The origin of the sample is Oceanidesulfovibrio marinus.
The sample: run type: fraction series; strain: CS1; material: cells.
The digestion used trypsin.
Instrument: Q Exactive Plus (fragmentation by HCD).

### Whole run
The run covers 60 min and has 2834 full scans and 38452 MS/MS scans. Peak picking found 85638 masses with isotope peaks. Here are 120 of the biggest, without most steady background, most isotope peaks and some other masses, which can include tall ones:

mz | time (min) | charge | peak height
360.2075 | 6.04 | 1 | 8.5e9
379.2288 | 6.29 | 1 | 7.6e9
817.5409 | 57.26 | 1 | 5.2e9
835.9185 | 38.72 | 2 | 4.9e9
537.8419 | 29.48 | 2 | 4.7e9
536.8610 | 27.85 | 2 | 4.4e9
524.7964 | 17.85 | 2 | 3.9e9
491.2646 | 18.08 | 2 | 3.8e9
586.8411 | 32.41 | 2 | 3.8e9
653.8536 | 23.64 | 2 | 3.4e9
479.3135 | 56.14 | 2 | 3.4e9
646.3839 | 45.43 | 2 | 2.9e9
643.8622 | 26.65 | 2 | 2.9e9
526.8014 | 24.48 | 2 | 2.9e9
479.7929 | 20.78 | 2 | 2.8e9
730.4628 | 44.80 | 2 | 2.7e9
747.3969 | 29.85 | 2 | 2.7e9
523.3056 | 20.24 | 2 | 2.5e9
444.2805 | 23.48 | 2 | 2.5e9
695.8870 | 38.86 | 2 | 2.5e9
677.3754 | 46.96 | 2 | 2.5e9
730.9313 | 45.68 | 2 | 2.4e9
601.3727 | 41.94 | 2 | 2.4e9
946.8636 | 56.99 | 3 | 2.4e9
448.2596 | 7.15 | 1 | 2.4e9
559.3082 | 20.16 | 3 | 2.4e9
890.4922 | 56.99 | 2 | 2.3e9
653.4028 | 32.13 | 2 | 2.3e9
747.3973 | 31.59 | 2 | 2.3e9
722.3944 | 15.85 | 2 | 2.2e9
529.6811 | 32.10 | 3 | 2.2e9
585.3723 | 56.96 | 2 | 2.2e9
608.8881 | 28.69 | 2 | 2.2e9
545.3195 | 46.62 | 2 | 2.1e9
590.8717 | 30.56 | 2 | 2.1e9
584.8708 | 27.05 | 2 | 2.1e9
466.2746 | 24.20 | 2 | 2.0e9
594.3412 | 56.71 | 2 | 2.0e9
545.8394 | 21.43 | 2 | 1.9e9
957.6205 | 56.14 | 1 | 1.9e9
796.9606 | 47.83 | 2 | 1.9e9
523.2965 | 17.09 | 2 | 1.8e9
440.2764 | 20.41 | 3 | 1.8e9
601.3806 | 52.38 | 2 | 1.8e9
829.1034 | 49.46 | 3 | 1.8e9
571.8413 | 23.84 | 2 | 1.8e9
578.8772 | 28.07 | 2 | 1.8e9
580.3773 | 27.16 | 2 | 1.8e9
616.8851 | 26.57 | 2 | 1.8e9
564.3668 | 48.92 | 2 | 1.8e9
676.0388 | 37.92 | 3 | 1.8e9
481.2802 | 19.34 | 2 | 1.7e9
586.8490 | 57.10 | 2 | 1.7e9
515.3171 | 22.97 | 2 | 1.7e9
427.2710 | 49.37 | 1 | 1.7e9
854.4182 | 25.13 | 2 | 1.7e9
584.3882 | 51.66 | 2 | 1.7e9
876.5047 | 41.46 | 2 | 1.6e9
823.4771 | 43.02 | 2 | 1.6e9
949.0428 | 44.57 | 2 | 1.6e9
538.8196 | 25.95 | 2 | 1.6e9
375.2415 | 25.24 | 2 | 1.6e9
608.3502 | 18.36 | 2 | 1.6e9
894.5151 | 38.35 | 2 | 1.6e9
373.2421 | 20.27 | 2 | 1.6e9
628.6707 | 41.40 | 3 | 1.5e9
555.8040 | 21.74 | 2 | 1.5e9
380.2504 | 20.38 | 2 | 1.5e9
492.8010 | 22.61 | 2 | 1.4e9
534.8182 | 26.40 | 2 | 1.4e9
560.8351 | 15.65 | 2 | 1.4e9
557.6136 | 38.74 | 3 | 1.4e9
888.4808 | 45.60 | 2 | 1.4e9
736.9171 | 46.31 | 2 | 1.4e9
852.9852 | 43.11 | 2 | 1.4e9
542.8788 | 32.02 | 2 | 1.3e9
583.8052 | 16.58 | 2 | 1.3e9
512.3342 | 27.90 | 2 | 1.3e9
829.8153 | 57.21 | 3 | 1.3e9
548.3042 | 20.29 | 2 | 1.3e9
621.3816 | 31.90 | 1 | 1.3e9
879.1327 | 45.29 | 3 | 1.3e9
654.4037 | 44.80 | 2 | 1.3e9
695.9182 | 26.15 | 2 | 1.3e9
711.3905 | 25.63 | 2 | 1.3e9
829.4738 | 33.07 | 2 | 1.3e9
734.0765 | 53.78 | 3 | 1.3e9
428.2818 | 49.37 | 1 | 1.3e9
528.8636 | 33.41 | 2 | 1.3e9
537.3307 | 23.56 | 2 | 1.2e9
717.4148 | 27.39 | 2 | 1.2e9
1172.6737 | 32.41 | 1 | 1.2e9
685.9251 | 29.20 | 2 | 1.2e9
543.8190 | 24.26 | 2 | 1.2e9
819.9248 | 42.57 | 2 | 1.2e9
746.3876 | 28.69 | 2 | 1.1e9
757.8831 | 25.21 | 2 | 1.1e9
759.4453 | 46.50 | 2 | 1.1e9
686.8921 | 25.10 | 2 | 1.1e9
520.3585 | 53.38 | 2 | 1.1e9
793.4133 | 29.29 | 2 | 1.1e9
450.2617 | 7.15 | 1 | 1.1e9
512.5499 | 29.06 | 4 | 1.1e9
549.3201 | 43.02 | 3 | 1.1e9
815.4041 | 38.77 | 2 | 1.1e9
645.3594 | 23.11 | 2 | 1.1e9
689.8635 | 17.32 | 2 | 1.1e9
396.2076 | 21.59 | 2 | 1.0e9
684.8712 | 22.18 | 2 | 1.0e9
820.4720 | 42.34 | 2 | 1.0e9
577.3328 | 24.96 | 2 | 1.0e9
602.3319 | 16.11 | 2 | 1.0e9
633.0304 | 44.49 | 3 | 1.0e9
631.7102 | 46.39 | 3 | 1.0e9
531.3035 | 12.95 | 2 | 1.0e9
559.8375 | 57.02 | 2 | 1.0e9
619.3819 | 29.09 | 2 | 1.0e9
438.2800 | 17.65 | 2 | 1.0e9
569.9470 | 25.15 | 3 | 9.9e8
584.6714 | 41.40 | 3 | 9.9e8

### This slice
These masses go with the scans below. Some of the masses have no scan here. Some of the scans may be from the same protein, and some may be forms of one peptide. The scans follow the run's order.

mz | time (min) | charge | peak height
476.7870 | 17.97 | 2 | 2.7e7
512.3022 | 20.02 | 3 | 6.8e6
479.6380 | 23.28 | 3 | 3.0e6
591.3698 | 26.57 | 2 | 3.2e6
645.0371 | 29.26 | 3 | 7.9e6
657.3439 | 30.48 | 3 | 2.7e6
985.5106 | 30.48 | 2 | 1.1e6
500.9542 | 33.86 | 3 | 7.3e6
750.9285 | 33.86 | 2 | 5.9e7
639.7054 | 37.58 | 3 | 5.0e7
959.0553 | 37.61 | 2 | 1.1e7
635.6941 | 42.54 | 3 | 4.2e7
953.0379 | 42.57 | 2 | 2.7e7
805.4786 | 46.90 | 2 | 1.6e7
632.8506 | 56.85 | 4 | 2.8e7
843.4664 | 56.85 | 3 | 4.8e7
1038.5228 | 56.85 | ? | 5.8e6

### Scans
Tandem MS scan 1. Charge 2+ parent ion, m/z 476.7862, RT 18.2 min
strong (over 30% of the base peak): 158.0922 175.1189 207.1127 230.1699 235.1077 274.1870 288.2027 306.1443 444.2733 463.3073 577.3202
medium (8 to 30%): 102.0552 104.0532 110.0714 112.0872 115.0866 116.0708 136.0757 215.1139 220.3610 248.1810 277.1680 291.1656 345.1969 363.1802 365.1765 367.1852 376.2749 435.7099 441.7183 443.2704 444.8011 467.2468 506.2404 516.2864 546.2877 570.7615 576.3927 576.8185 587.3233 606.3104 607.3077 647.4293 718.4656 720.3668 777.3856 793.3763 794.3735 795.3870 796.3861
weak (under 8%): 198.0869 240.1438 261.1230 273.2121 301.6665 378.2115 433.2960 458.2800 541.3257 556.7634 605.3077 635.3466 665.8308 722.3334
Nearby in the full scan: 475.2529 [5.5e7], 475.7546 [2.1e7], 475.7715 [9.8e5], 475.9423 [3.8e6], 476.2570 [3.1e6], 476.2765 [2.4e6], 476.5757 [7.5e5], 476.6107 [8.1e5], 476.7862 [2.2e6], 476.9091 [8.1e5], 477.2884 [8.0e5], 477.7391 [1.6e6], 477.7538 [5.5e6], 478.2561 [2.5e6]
Assigned peaks: 463.3073 -> y2, 230.1699 -> tag ion, 235.1077 -> b2, 207.1127 -> a2, 306.1443 -> b3, 136.0757 -> immonium Y, 376.2749 -> y1, 576.3927 -> y3, 647.4293 -> y4, 718.4656 -> y5
Best candidate: AYAALSK[+229.1629]
Estimated confidence: secure, 99%
Alternative assignments: -

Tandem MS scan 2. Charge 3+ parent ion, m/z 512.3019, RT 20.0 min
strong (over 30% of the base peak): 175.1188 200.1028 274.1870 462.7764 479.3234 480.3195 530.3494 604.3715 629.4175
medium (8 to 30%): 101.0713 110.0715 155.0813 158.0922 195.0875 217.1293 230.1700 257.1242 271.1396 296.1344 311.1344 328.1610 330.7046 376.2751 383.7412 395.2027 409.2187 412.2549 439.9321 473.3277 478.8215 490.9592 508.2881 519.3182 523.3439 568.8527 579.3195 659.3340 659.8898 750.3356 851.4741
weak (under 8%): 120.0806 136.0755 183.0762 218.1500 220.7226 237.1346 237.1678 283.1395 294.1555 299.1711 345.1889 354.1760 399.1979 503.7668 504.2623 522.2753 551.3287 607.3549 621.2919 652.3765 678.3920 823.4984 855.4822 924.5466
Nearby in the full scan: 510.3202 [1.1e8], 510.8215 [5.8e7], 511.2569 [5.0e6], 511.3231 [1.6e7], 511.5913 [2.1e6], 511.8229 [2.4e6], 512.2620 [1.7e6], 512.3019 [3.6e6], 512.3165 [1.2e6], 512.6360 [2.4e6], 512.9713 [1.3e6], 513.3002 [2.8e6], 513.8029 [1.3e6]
Assigned peaks: 530.3494 -> y3, 200.1028 -> b3, 629.4175 -> y4, 604.3715 -> y10++, 462.7764 -> y7++, 473.3277 -> y2, 519.3182 -> y8++, 376.2751 -> y1, 110.0715 -> immonium H, 568.8527 -> y9++, 230.1700 -> tag ion, 101.0713 -> a2, 155.0813 -> int GP, 328.1610 -> b4, 296.1344 -> int TGH, 383.7412 -> y5++, 412.2549 -> y6++, 311.1344 -> b4-NH3, 257.1242 -> int GAQ, 395.2027 -> int TGHV, 195.0875 -> int GH, 409.2187 -> int ITGH, 271.1396 -> int AQA, 659.8898 -> y11-NH3++, 823.4984 -> y6, 399.1979 -> b5, 237.1346 -> int HV, 299.1711 -> int QAV, 924.5466 -> y7, 294.1555 -> int GHV, 237.1678 -> y2++
Best candidate: AGAQAVITGHVGPK[+229.1629]
Estimated confidence: secure, 99%
Alternative assignments: -

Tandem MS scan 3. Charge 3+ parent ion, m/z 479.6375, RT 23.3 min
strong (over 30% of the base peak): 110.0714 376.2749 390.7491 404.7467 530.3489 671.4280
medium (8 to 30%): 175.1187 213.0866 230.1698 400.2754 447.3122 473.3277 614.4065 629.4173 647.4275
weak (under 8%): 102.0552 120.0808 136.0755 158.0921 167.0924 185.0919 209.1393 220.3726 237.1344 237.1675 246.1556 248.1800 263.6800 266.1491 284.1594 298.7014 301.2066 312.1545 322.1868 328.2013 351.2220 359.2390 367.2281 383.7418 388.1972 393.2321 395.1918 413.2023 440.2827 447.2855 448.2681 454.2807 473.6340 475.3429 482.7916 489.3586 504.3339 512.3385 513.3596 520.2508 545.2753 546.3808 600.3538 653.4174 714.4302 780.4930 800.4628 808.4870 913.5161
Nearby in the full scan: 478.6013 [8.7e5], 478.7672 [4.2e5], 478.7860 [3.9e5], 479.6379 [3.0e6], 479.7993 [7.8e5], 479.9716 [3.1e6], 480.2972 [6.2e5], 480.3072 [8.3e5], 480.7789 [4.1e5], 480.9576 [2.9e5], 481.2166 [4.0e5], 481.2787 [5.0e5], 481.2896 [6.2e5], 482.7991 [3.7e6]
Compared with scan 2, the neutral mass is about 97.99 Da lighter. The peaks in common include that scan's y1, y2, y2++, y3, y4 and y5++. Shifted by that mass: scan 2's b5 to 301.2066 (b1 here).
Assigned peaks: 110.0714 -> immonium H, 530.3489 -> y3, 671.4280 -> b5, 404.7467 -> b6++, 376.2749 -> y1, 473.3277 -> y2, 629.4173 -> y4, 230.1698 -> tag ion, 614.4065 -> b4, 400.2754 -> b2, 237.1675 -> y2++, 513.3596 -> b3, 653.4174 -> b5-H2O, 482.7916 -> b8++, 454.2807 -> b7++, 301.2066 -> b1, 473.6340 -> prec-H2O+++, 808.4870 -> b6, 383.7418 -> y5++, 209.1393 -> int HV-CO, 237.1344 -> int HV, 780.4930 -> a6, 512.3385 -> y3-H2O
Best candidate: [+229.1629]-AVITGHVGPK[+229.1629]
Estimated confidence: secure, 99%
Alternative assignments: -

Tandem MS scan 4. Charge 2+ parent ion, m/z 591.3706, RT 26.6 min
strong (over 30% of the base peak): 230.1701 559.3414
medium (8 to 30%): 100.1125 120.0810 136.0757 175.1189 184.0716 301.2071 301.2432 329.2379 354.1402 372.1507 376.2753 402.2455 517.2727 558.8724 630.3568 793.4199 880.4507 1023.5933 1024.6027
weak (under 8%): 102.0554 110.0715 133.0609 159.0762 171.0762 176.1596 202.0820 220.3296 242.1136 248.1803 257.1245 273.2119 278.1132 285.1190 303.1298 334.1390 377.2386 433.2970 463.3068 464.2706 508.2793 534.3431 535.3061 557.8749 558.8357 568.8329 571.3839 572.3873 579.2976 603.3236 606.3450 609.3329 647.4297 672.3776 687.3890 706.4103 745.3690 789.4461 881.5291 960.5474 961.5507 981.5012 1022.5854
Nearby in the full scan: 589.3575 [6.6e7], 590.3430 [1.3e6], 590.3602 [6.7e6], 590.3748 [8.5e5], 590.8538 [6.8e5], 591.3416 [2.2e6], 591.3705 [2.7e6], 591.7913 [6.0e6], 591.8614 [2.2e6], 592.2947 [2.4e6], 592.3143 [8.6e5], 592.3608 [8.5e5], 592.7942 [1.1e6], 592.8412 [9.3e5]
Compared with scan 1, this peptide measures about 229.17 Da heavier. Recurring here: that scan's y1, y2 and y4. Shifted by that mass: scan 1's b2 to 464.2706, b3 to 535.3061.
Assigned peaks: 230.1701 -> tag ion, 376.2753 -> y1, 136.0757 -> immonium Y, 301.2071 -> b1, 463.3068 -> y2, 273.2119 -> a1, 464.2706 -> b2, 606.3450 -> b4, 881.5291 -> y6, 535.3061 -> b3, 647.4297 -> y4
Best candidate: [+229.1629]-AYAALSK[+229.1629]
Estimated confidence: probable, 90%
Alternative assignments: -

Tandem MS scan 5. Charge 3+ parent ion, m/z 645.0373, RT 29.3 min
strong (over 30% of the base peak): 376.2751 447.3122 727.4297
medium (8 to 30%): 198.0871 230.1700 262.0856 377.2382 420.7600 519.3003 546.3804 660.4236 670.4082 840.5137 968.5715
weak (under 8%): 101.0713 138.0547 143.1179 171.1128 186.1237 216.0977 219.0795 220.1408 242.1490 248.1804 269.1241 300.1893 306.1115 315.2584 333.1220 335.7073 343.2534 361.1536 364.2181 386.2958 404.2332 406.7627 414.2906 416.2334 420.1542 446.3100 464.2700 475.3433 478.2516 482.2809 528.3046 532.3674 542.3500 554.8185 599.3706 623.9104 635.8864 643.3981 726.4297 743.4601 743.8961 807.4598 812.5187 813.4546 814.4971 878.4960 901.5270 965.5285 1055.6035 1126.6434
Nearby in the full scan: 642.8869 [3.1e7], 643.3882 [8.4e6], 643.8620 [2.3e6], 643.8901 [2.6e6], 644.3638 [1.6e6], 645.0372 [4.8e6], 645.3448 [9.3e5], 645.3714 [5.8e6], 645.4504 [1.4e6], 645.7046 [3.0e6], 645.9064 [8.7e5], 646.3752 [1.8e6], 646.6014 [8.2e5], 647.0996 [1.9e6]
Assigned peaks: 447.3122 -> y2, 727.4297 -> b6, 376.2751 -> y1, 840.5137 -> b7, 230.1700 -> tag ion, 660.4236 -> y4, 670.4082 -> b5, 968.5715 -> b8, 546.3804 -> y3, 198.0871 -> int QS-H2O, 262.0856 -> int M[+15.9949]N, 743.4601 -> y5-CH4SO, 542.3500 -> b3, 807.4598 -> y5, 599.3706 -> b4, 101.0713 -> immonium Q, 1126.6434 -> b10, 414.2906 -> b2, 143.1179 -> int GI-CO, 1055.6035 -> b9, 386.2958 -> a2, 343.2534 -> b1, 812.5187 -> a7, 361.1536 -> int M[+15.9949]NV, 216.0977 -> int QS, 965.5285 -> y7, 333.1220 -> int AM[+15.9949]N, 219.0795 -> int AM[+15.9949], 901.5270 -> y7-CH4SO, 814.4971 -> y6-CH4SO, 306.1115 -> int SAM[+15.9949], 643.3981 -> y4-NH3, 171.1128 -> int GI, 242.1490 -> int IQ, 878.4960 -> y6, 420.1542 -> int SAM[+15.9949]N, 315.2584 -> a1, 404.2332 -> y5++
Best candidate: [+229.1629]-LAQGAGIQSAM[+15.9949]NVAK[+229.1629]
Estimated confidence: secure, 99%
Alternative assignments: -

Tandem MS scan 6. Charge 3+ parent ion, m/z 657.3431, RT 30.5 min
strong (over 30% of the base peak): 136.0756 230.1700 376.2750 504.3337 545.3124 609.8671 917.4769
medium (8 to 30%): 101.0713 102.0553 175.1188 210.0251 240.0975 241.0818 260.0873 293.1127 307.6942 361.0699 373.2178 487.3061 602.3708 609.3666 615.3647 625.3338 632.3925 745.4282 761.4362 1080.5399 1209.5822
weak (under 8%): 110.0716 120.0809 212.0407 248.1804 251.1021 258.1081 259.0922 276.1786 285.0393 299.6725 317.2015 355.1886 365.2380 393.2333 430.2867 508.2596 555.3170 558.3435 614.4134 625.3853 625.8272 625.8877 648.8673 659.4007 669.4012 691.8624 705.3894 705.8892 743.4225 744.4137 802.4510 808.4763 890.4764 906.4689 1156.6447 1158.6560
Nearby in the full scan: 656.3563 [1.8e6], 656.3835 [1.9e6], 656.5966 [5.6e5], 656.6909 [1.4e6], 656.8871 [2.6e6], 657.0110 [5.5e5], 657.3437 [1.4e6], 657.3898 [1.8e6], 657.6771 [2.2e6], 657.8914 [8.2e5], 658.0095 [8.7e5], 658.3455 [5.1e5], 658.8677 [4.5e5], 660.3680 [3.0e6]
Assigned peaks: 136.0756 -> immonium Y, 376.2750 -> y1, 917.4769 -> b7, 504.3337 -> y2, 230.1700 -> tag ion, 545.3124 -> b3, 632.3925 -> y3, 240.0975 -> int EQ-H2O, 761.4362 -> y4, 102.0553 -> immonium E, 260.0873 -> int SGD, 615.3647 -> y3-NH3, 293.1127 -> int YE, 487.3061 -> y2-NH3, 745.4282 -> b5, 1080.5399 -> b8, 1209.5822 -> b9, 241.0818 -> int EE-H2O, 101.0713 -> immonium Q, 259.0922 -> int EE, 890.4764 -> y5, 744.4137 -> y4-NH3, 802.4510 -> b6, 258.1081 -> int EQ, 430.2867 -> b2, 743.4225 -> y4-H2O, 317.2015 -> b1
Best candidate: [+229.1629]-SLDISGDYEEQQK[+229.1629]
Estimated confidence: secure, 99%
Alternative assignments: -

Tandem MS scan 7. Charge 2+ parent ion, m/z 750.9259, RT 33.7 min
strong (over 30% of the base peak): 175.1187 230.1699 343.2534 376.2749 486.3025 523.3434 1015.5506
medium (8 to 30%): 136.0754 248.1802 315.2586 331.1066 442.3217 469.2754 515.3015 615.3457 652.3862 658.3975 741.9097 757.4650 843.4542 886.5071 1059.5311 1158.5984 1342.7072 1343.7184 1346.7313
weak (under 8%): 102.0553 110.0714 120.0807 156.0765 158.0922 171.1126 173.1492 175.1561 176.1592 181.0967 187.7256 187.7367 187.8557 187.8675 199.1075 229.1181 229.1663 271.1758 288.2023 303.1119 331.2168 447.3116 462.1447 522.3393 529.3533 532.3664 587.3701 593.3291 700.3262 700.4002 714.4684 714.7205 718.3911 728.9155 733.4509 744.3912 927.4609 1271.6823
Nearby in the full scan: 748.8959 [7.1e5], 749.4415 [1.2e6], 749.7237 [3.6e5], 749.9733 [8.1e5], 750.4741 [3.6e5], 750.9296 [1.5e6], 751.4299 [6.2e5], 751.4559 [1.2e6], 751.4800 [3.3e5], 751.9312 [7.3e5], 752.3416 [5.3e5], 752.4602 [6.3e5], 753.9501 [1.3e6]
Assigned peaks: 230.1699 -> tag ion, 486.3025 -> y4, 343.2534 -> b1, 175.1187 -> y1, 1015.5506 -> b7, 1158.5984 -> y10, 315.2586 -> a1, 442.3217 -> b2, 886.5071 -> b6, 615.3457 -> y5, 1059.5311 -> y9, 658.3975 -> b4, 469.2754 -> y4-NH3, 757.4650 -> b5, 843.4542 -> y7, 271.1758 -> y2-NH3, 529.3533 -> b3, 229.1181 -> int EV, 158.0922 -> y1-NH3, 102.0553 -> immonium E, 181.0967 -> int PT-H2O, 199.1075 -> int PT, 744.3912 -> y6, 171.1126 -> int PT-CO, 288.2023 -> y2
Best candidate: [+229.1629]-IVSEVEEPTIR
Estimated confidence: secure, 99%
Alternative assignments: -

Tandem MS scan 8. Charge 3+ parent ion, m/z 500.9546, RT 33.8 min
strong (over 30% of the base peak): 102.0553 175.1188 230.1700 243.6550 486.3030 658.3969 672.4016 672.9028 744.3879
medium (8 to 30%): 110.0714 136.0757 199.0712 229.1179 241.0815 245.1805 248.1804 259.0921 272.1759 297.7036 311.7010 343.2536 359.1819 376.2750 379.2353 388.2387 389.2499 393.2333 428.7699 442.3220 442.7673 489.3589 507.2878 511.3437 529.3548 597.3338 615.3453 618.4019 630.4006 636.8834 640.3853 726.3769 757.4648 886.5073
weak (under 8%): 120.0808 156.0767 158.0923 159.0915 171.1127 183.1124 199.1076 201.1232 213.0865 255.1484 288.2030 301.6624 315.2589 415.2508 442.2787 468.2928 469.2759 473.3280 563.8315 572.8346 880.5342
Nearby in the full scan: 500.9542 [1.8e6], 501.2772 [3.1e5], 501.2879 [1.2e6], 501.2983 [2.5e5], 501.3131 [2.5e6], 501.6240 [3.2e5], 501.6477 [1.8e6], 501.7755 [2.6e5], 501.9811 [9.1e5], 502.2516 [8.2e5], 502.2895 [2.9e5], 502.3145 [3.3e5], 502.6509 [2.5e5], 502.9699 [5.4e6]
Same neutral mass as scan 7, at another charge and at about the same time. The peaks in common include that scan's b4, b5, b6, y1, y2, y4, y5 and y6.
Assigned peaks: 658.3969 -> b4, 486.3030 -> y4, 102.0553 -> immonium E, 744.3879 -> y6, 230.1700 -> tag ion, 175.1188 -> y1, 243.6550 -> y4++, 615.3453 -> y5, 757.4648 -> b5, 442.3220 -> b2, 343.2536 -> b1, 529.3548 -> b3, 389.2499 -> y3, 511.3437 -> b3-H2O, 630.4006 -> a4, 229.1179 -> int EV, 886.5073 -> b6, 726.3769 -> y6-H2O, 241.0815 -> int EE-H2O, 259.0921 -> int EE, 640.3853 -> b4-H2O, 597.3338 -> y5-H2O, 288.2030 -> y2, 199.1076 -> int PT, 201.1232 -> int EV-CO, 469.2759 -> y4-NH3, 468.2928 -> y4-H2O, 315.2589 -> a1, 171.1127 -> int PT-CO, 158.0923 -> y1-NH3
Best candidate: [+229.1629]-IVSEVEEPTIR
Estimated confidence: secure, 99%
Alternative assignments: -

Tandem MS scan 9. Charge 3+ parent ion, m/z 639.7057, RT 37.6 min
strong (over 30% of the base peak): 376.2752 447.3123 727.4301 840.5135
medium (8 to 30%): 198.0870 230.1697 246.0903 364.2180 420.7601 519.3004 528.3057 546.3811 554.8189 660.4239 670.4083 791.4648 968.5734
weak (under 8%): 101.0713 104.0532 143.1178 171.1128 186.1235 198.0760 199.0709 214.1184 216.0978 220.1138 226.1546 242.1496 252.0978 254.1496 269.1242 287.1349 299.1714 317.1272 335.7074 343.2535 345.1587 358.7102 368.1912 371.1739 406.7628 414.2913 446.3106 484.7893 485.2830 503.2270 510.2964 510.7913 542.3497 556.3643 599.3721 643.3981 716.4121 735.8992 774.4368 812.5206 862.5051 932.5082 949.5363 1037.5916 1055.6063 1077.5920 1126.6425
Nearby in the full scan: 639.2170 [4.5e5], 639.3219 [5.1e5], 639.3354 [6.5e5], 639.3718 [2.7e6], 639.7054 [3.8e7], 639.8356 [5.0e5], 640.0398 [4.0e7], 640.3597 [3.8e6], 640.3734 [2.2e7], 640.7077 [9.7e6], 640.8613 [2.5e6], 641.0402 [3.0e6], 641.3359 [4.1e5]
Compared with scan 5, the neutral mass is about 15.99 Da lighter. The peaks in common include scan 5's b7, b8, b9, b10, y1, y2, y3 and y4. Moved by the same mass: that scan's y5 to 791.4648, y6 to 862.5051, y7 to 949.5363.
Assigned peaks: 447.3123 -> y2, 727.4301 -> b6, 840.5135 -> b7, 376.2752 -> y1, 660.4239 -> y4, 546.3811 -> y3, 791.4648 -> y5, 198.0870 -> int QS-H2O, 670.4083 -> b5, 968.5734 -> b8, 246.0903 -> int MN, 230.1697 -> tag ion, 101.0713 -> immonium Q, 104.0532 -> immonium M, 599.3721 -> b4, 269.1242 -> int QSA-H2O, 1126.6425 -> b10, 143.1178 -> int GI-CO, 949.5363 -> y7, 186.1235 -> int NV-CO, 542.3497 -> b3, 216.0978 -> int QS, 812.5206 -> a7, 643.3981 -> y4-NH3, 862.5051 -> y6, 774.4368 -> y5-NH3, 214.1184 -> int NV, 171.1128 -> int GI, 414.2913 -> b2, 242.1496 -> int IQ, 1055.6063 -> b9, 345.1587 -> int MNV, 932.5082 -> y7-NH3, 1037.5916 -> b9-H2O, 317.1272 -> int AMN, 1077.5920 -> y8, 299.1714 -> int GIQ, 287.1349 -> int QSA, 343.2535 -> b1
Best candidate: [+229.1629]-LAQGAGIQSAMNVAK[+229.1629]
Estimated confidence: secure, 99%
Alternative assignments: -

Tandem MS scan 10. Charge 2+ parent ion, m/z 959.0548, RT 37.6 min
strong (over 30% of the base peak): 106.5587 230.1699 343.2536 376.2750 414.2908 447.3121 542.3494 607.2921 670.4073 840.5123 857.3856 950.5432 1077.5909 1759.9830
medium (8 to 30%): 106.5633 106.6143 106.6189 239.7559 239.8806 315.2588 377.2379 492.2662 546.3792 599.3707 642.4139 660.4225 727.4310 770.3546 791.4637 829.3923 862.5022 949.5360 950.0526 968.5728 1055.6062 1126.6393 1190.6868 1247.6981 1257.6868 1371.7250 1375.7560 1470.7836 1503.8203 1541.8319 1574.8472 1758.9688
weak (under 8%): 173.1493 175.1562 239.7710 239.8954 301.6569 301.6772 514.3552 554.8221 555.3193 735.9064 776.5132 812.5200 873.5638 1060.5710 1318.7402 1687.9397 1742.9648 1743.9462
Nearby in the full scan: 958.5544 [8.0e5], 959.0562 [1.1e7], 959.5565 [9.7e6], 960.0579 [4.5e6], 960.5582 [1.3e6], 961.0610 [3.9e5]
The same neutral mass as scan 9, in a different charge state and at about the same time. Recurring here: that scan's y1, y2, y3, y4, y5, y6, y7 and y8.
Assigned peaks: 230.1699 -> tag ion, 376.2750 -> y1, 950.5432 -> prec-NH3++, 343.2536 -> b1, 447.3121 -> y2, 542.3494 -> b3, 414.2908 -> b2, 670.4073 -> b5, 840.5123 -> b7, 1077.5909 -> y8, 1375.7560 -> y12, 660.4225 -> y4, 949.5360 -> y7, 315.2588 -> a1, 968.5728 -> b8, 1247.6981 -> y10, 727.4310 -> b6, 599.3707 -> b4, 1470.7836 -> b13, 791.4637 -> y5, 1541.8319 -> b14, 1503.8203 -> y13, 950.0526 -> prec-H2O++, 1574.8472 -> y14, 862.5022 -> y6, 546.3792 -> y3, 1371.7250 -> b12, 1126.6393 -> b10, 642.4139 -> y4-H2O, 1055.6062 -> b9, 1257.6868 -> b11, 1318.7402 -> y11, 1060.5710 -> y8-NH3, 812.5200 -> a7, 514.3552 -> a3
Best candidate: [+229.1629]-LAQGAGIQSAMNVAK[+229.1629]
Estimated confidence: secure, 99%
Alternative assignments: -

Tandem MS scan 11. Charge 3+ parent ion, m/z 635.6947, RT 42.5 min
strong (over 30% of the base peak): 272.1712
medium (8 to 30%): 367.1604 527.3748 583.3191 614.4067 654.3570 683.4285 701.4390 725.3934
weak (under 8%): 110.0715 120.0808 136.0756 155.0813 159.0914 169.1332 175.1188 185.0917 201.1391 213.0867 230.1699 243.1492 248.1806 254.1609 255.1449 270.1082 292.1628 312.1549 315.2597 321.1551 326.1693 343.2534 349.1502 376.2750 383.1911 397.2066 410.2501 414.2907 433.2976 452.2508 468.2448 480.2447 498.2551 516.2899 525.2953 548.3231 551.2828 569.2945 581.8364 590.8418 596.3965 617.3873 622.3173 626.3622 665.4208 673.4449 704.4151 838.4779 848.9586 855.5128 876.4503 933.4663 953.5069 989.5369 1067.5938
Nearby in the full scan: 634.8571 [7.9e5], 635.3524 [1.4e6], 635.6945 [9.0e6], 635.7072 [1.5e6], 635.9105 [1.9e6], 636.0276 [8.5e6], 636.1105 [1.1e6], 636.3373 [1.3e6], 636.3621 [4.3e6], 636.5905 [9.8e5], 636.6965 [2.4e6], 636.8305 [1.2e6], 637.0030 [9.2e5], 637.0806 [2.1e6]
Assigned peaks: 272.1712 -> y2, 701.4390 -> b5, 367.1604 -> int PGPD, 683.4285 -> b5-H2O, 583.3191 -> y5, 527.3748 -> b3, 614.4067 -> b4, 654.3570 -> y6, 725.3934 -> y7, 213.0867 -> int PD, 855.5128 -> b7, 175.1188 -> y1, 414.2907 -> b2, 312.1549 -> int PVD, 1067.5938 -> b9, 343.2534 -> b1, 596.3965 -> b4-H2O, 292.1628 -> y5++, 230.1699 -> tag ion, 155.0813 -> int PG, 673.4449 -> a5, 480.2447 -> int PGPDL, 255.1449 -> y2-NH3, 326.1693 -> int PDL, 270.1082 -> int GPD, 838.4779 -> y8, 551.2828 -> int PGPDLA, 383.1911 -> int GPDL, 185.0917 -> int SP, 397.2066 -> int PDLA, 315.2597 -> a1, 468.2448 -> int PDLAA, 254.1609 -> y2-H2O, 953.5069 -> y9
Best candidate: [+229.1629]-IAISSPGPDLAAPVDPR
Estimated confidence: secure, 99%
Alternative assignments: -

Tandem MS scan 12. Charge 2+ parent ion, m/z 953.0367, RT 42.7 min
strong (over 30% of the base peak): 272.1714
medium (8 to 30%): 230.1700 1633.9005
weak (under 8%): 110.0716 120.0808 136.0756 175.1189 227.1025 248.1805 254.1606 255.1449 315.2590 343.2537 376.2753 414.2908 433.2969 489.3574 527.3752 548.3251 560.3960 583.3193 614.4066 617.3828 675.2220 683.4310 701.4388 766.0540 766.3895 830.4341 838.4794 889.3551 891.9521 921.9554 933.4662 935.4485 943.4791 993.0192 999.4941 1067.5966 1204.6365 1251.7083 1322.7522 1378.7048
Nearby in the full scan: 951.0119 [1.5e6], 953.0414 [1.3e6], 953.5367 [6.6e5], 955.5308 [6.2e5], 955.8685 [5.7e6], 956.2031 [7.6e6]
The same neutral mass as scan 11, at another charge and at about the same time. The peaks in common include scan 11's b3, b4, b5, b9, y1, y2, y5 and y8.
Assigned peaks: 272.1714 -> y2, 1633.9005 -> b15, 230.1700 -> tag ion, 414.2908 -> b2, 343.2537 -> b1, 527.3752 -> b3, 701.4388 -> b5, 175.1189 -> y1, 614.4066 -> b4, 1322.7522 -> b12, 1067.5966 -> b9, 315.2590 -> a1, 838.4794 -> y8, 683.4310 -> b5-H2O, 255.1449 -> y2-NH3, 254.1606 -> y2-H2O, 1204.6365 -> y12, 1251.7083 -> b11, 583.3193 -> y5, 1378.7048 -> y14
Best candidate: [+229.1629]-IAISSPGPDLAAPVDPR
Estimated confidence: secure, 99%
Alternative assignments: -

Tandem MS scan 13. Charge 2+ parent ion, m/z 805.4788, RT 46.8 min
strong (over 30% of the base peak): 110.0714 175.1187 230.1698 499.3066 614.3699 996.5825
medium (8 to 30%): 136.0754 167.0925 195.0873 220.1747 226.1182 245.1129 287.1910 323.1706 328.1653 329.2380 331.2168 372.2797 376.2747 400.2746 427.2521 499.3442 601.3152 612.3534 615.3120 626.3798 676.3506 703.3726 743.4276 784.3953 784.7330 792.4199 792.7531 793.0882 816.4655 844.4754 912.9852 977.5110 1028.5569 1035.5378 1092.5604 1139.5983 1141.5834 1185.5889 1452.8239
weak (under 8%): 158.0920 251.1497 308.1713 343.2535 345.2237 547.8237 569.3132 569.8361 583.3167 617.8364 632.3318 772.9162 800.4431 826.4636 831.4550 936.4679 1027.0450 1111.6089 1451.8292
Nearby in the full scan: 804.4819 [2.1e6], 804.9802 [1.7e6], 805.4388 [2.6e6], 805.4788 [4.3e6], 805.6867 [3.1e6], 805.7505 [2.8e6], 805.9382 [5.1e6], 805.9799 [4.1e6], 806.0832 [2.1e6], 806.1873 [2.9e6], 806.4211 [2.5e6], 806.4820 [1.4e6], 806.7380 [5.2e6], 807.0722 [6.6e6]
Assigned peaks: 614.3699 -> b4, 996.5825 -> y9, 230.1698 -> tag ion, 175.1187 -> y1, 400.2746 -> b2, 499.3442 -> b3, 287.1910 -> b1, 372.2797 -> a2, 1111.6089 -> y10, 158.0920 -> y1-NH3
Best candidate: [+229.1629]-GLVDPAAQLVLER
Estimated confidence: favoured, 75%
Alternative assignments: -

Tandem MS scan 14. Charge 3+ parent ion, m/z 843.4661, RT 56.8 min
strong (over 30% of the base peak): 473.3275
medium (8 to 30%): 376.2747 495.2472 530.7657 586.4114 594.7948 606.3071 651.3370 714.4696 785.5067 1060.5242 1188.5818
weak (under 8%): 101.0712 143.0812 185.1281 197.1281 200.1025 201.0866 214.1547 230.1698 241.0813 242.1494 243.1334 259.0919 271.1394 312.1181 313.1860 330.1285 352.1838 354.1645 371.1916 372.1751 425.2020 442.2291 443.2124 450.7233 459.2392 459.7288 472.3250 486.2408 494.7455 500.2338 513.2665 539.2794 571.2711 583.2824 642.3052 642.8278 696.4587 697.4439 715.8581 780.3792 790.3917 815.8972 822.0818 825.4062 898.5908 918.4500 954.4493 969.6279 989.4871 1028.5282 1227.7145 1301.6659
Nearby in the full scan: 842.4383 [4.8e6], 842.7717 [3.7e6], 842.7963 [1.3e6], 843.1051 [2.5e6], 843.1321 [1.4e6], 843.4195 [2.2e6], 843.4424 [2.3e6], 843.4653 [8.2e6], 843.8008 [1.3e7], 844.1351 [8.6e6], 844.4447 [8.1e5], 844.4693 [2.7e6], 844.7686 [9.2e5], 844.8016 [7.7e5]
Assigned peaks: 473.3275 -> y2, 606.3071 -> b3, 586.4114 -> y3, 785.5067 -> y5, 1188.5818 -> b9, 714.4696 -> y4, 376.2747 -> y1, 1060.5242 -> b8, 918.4500 -> b6, 989.4871 -> b7, 372.1751 -> int IEE, 330.1285 -> int EEA, 200.1025 -> int QA, 243.1334 -> int IE, 230.1698 -> tag ion, 1301.6659 -> b10, 259.0919 -> int EE, 459.2392 -> b2, 697.4439 -> y4-NH3, 271.1394 -> int QAA, 898.5908 -> y6, 443.2124 -> int IEEA, 313.1860 -> int AQI, 371.1916 -> int QIE, 583.2824 -> int PSQAAQ, 101.0712 -> immonium Q, 242.1494 -> int QI, 500.2338 -> int QIEE, 312.1181 -> int EEA-H2O, 790.3917 -> b5, 214.1547 -> int QI-CO, 696.4587 -> y4-H2O, 185.1281 -> int AL, 969.6279 -> y7, 143.0812 -> int AA, 201.0866 -> int EA, 241.0813 -> int EE-H2O, 442.2291 -> int AQIE, 1227.7145 -> y9, 354.1645 -> int IEE-H2O
Best candidate: [+229.1629]-NDFPSQAAQIEEALAQLPK[+229.1629]
Estimated confidence: secure, 99%
Alternative assignments: -

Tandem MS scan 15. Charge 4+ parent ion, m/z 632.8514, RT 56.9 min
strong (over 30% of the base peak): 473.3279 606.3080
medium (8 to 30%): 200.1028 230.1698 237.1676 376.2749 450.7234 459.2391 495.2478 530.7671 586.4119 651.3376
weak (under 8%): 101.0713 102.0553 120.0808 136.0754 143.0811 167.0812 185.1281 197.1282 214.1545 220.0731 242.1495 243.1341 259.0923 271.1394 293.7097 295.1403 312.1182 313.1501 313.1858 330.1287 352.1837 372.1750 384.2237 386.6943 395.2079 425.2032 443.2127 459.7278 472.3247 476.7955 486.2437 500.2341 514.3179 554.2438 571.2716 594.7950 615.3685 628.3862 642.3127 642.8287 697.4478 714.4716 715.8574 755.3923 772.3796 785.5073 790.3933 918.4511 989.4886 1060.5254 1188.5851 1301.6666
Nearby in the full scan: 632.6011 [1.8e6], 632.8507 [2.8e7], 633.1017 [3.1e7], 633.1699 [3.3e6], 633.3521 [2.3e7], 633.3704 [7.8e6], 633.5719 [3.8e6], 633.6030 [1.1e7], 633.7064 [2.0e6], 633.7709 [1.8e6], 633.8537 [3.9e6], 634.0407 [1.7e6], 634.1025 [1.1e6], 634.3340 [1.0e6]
Same neutral mass as scan 14, in a different charge state and at about the same time. Shared peaks include that scan's b8, b9, b10, y1, y2, y3, y4 and y5.
Assigned peaks: 473.3279 -> y2, 606.3080 -> b3, 237.1676 -> y2++, 376.2749 -> y1, 459.2391 -> b2, 200.1028 -> int QA, 586.4119 -> y3, 230.1698 -> tag ion, 101.0713 -> immonium Q, 120.0808 -> immonium F, 330.1287 -> int EEA, 1060.5254 -> b8, 918.4511 -> b6, 714.4716 -> y4, 295.1403 -> int PSQ-H2O, 1188.5851 -> b9, 259.0923 -> int EE, 313.1501 -> int PSQ, 989.4886 -> b7, 772.3796 -> b5-H2O, 313.1858 -> int AQI, 785.5073 -> y5, 372.1750 -> int IEE, 243.1341 -> int IE, 790.3933 -> b5, 214.1545 -> int QI-CO, 271.1394 -> int QAA, 443.2127 -> int IEEA, 242.1495 -> int QI, 1301.6666 -> b10, 697.4478 -> y4-NH3, 102.0553 -> immonium E, 185.1281 -> int AL, 293.7097 -> y3++, 143.0811 -> int AA, 384.2237 -> int AAQI, 312.1182 -> int EEA-H2O, 500.2341 -> int QIEE
Best candidate: [+229.1629]-NDFPSQAAQIEEALAQLPK[+229.1629]
Estimated confidence: secure, 99%
Alternative assignments: -

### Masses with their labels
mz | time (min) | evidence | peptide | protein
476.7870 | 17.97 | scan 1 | AYAALSK[+229.1629] | Dinitrogenase iron-molybdenum cofactor biosynthesis protein (A0A6P1ZC03)
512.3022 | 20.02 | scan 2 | AGAQAVITGHVGPK[+229.1629] | Dinitrogenase iron-molybdenum cofactor biosynthesis protein (A0A6P1ZC03)
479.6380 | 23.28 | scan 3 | [+229.1629]-AVITGHVGPK[+229.1629] | Dinitrogenase iron-molybdenum cofactor biosynthesis protein (A0A6P1ZC03)
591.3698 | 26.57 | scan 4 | [+229.1629]-AYAALSK[+229.1629] | Dinitrogenase iron-molybdenum cofactor biosynthesis protein (A0A6P1ZC03)
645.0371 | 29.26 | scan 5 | [+229.1629]-LAQGAGIQSAM[+15.9949]NVAK[+229.1629] | Dinitrogenase iron-molybdenum cofactor biosynthesis protein (A0A6P1ZC03)
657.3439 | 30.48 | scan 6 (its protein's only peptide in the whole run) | [+229.1629]-SLDISGDYEEQQK[+229.1629] | Efflux RND transporter permease subunit (A0ABX6NKQ5) (rests on one peptide)
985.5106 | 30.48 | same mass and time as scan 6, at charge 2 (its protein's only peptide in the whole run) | [+229.1629]-SLDISGDYEEQQK[+229.1629] | Efflux RND transporter permease subunit (A0ABX6NKQ5) (rests on one peptide)
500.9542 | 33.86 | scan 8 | [+229.1629]-IVSEVEEPTIR | ABC transporter domain-containing protein (A0A6P1ZLV0)
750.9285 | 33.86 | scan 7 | [+229.1629]-IVSEVEEPTIR | ABC transporter domain-containing protein (A0A6P1ZLV0)
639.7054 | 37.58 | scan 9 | [+229.1629]-LAQGAGIQSAMNVAK[+229.1629] | Dinitrogenase iron-molybdenum cofactor biosynthesis protein (A0A6P1ZC03)
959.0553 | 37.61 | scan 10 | [+229.1629]-LAQGAGIQSAMNVAK[+229.1629] | Dinitrogenase iron-molybdenum cofactor biosynthesis protein (A0A6P1ZC03)
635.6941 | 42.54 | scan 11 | [+229.1629]-IAISSPGPDLAAPVDPR | Dinitrogenase iron-molybdenum cofactor biosynthesis protein (A0A6P1ZC03)
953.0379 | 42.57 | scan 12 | [+229.1629]-IAISSPGPDLAAPVDPR | Dinitrogenase iron-molybdenum cofactor biosynthesis protein (A0A6P1ZC03)
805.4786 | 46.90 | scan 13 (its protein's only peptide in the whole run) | [+229.1629]-GLVDPAAQLVLER (uncertain) | Ldh family oxidoreductase (A0A6P1ZEJ5), if the peptide is right (rests on one peptide)
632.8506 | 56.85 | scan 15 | [+229.1629]-NDFPSQAAQIEEALAQLPK[+229.1629] | ABC transporter domain-containing protein (A0A6P1ZLV0)
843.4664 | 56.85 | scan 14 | [+229.1629]-NDFPSQAAQIEEALAQLPK[+229.1629] | ABC transporter domain-containing protein (A0A6P1ZLV0)
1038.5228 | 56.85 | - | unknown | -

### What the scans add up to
- Scans 1, 2, 3, 4, 5, 9, 10, 11 and 12: 5 peptides of Dinitrogenase iron-molybdenum cofactor biosynthesis protein (DQK91_17270, A0A6P1ZC03). These scans cover residues 3-19 and 47-82 of its 119 residues.
- Scans 7, 8, 14 and 15: 2 peptides of ABC transporter domain-containing protein (DQK91_05370, A0A6P1ZLV0). These scans cover residues 282-292 and 624-642 of its 770 residues.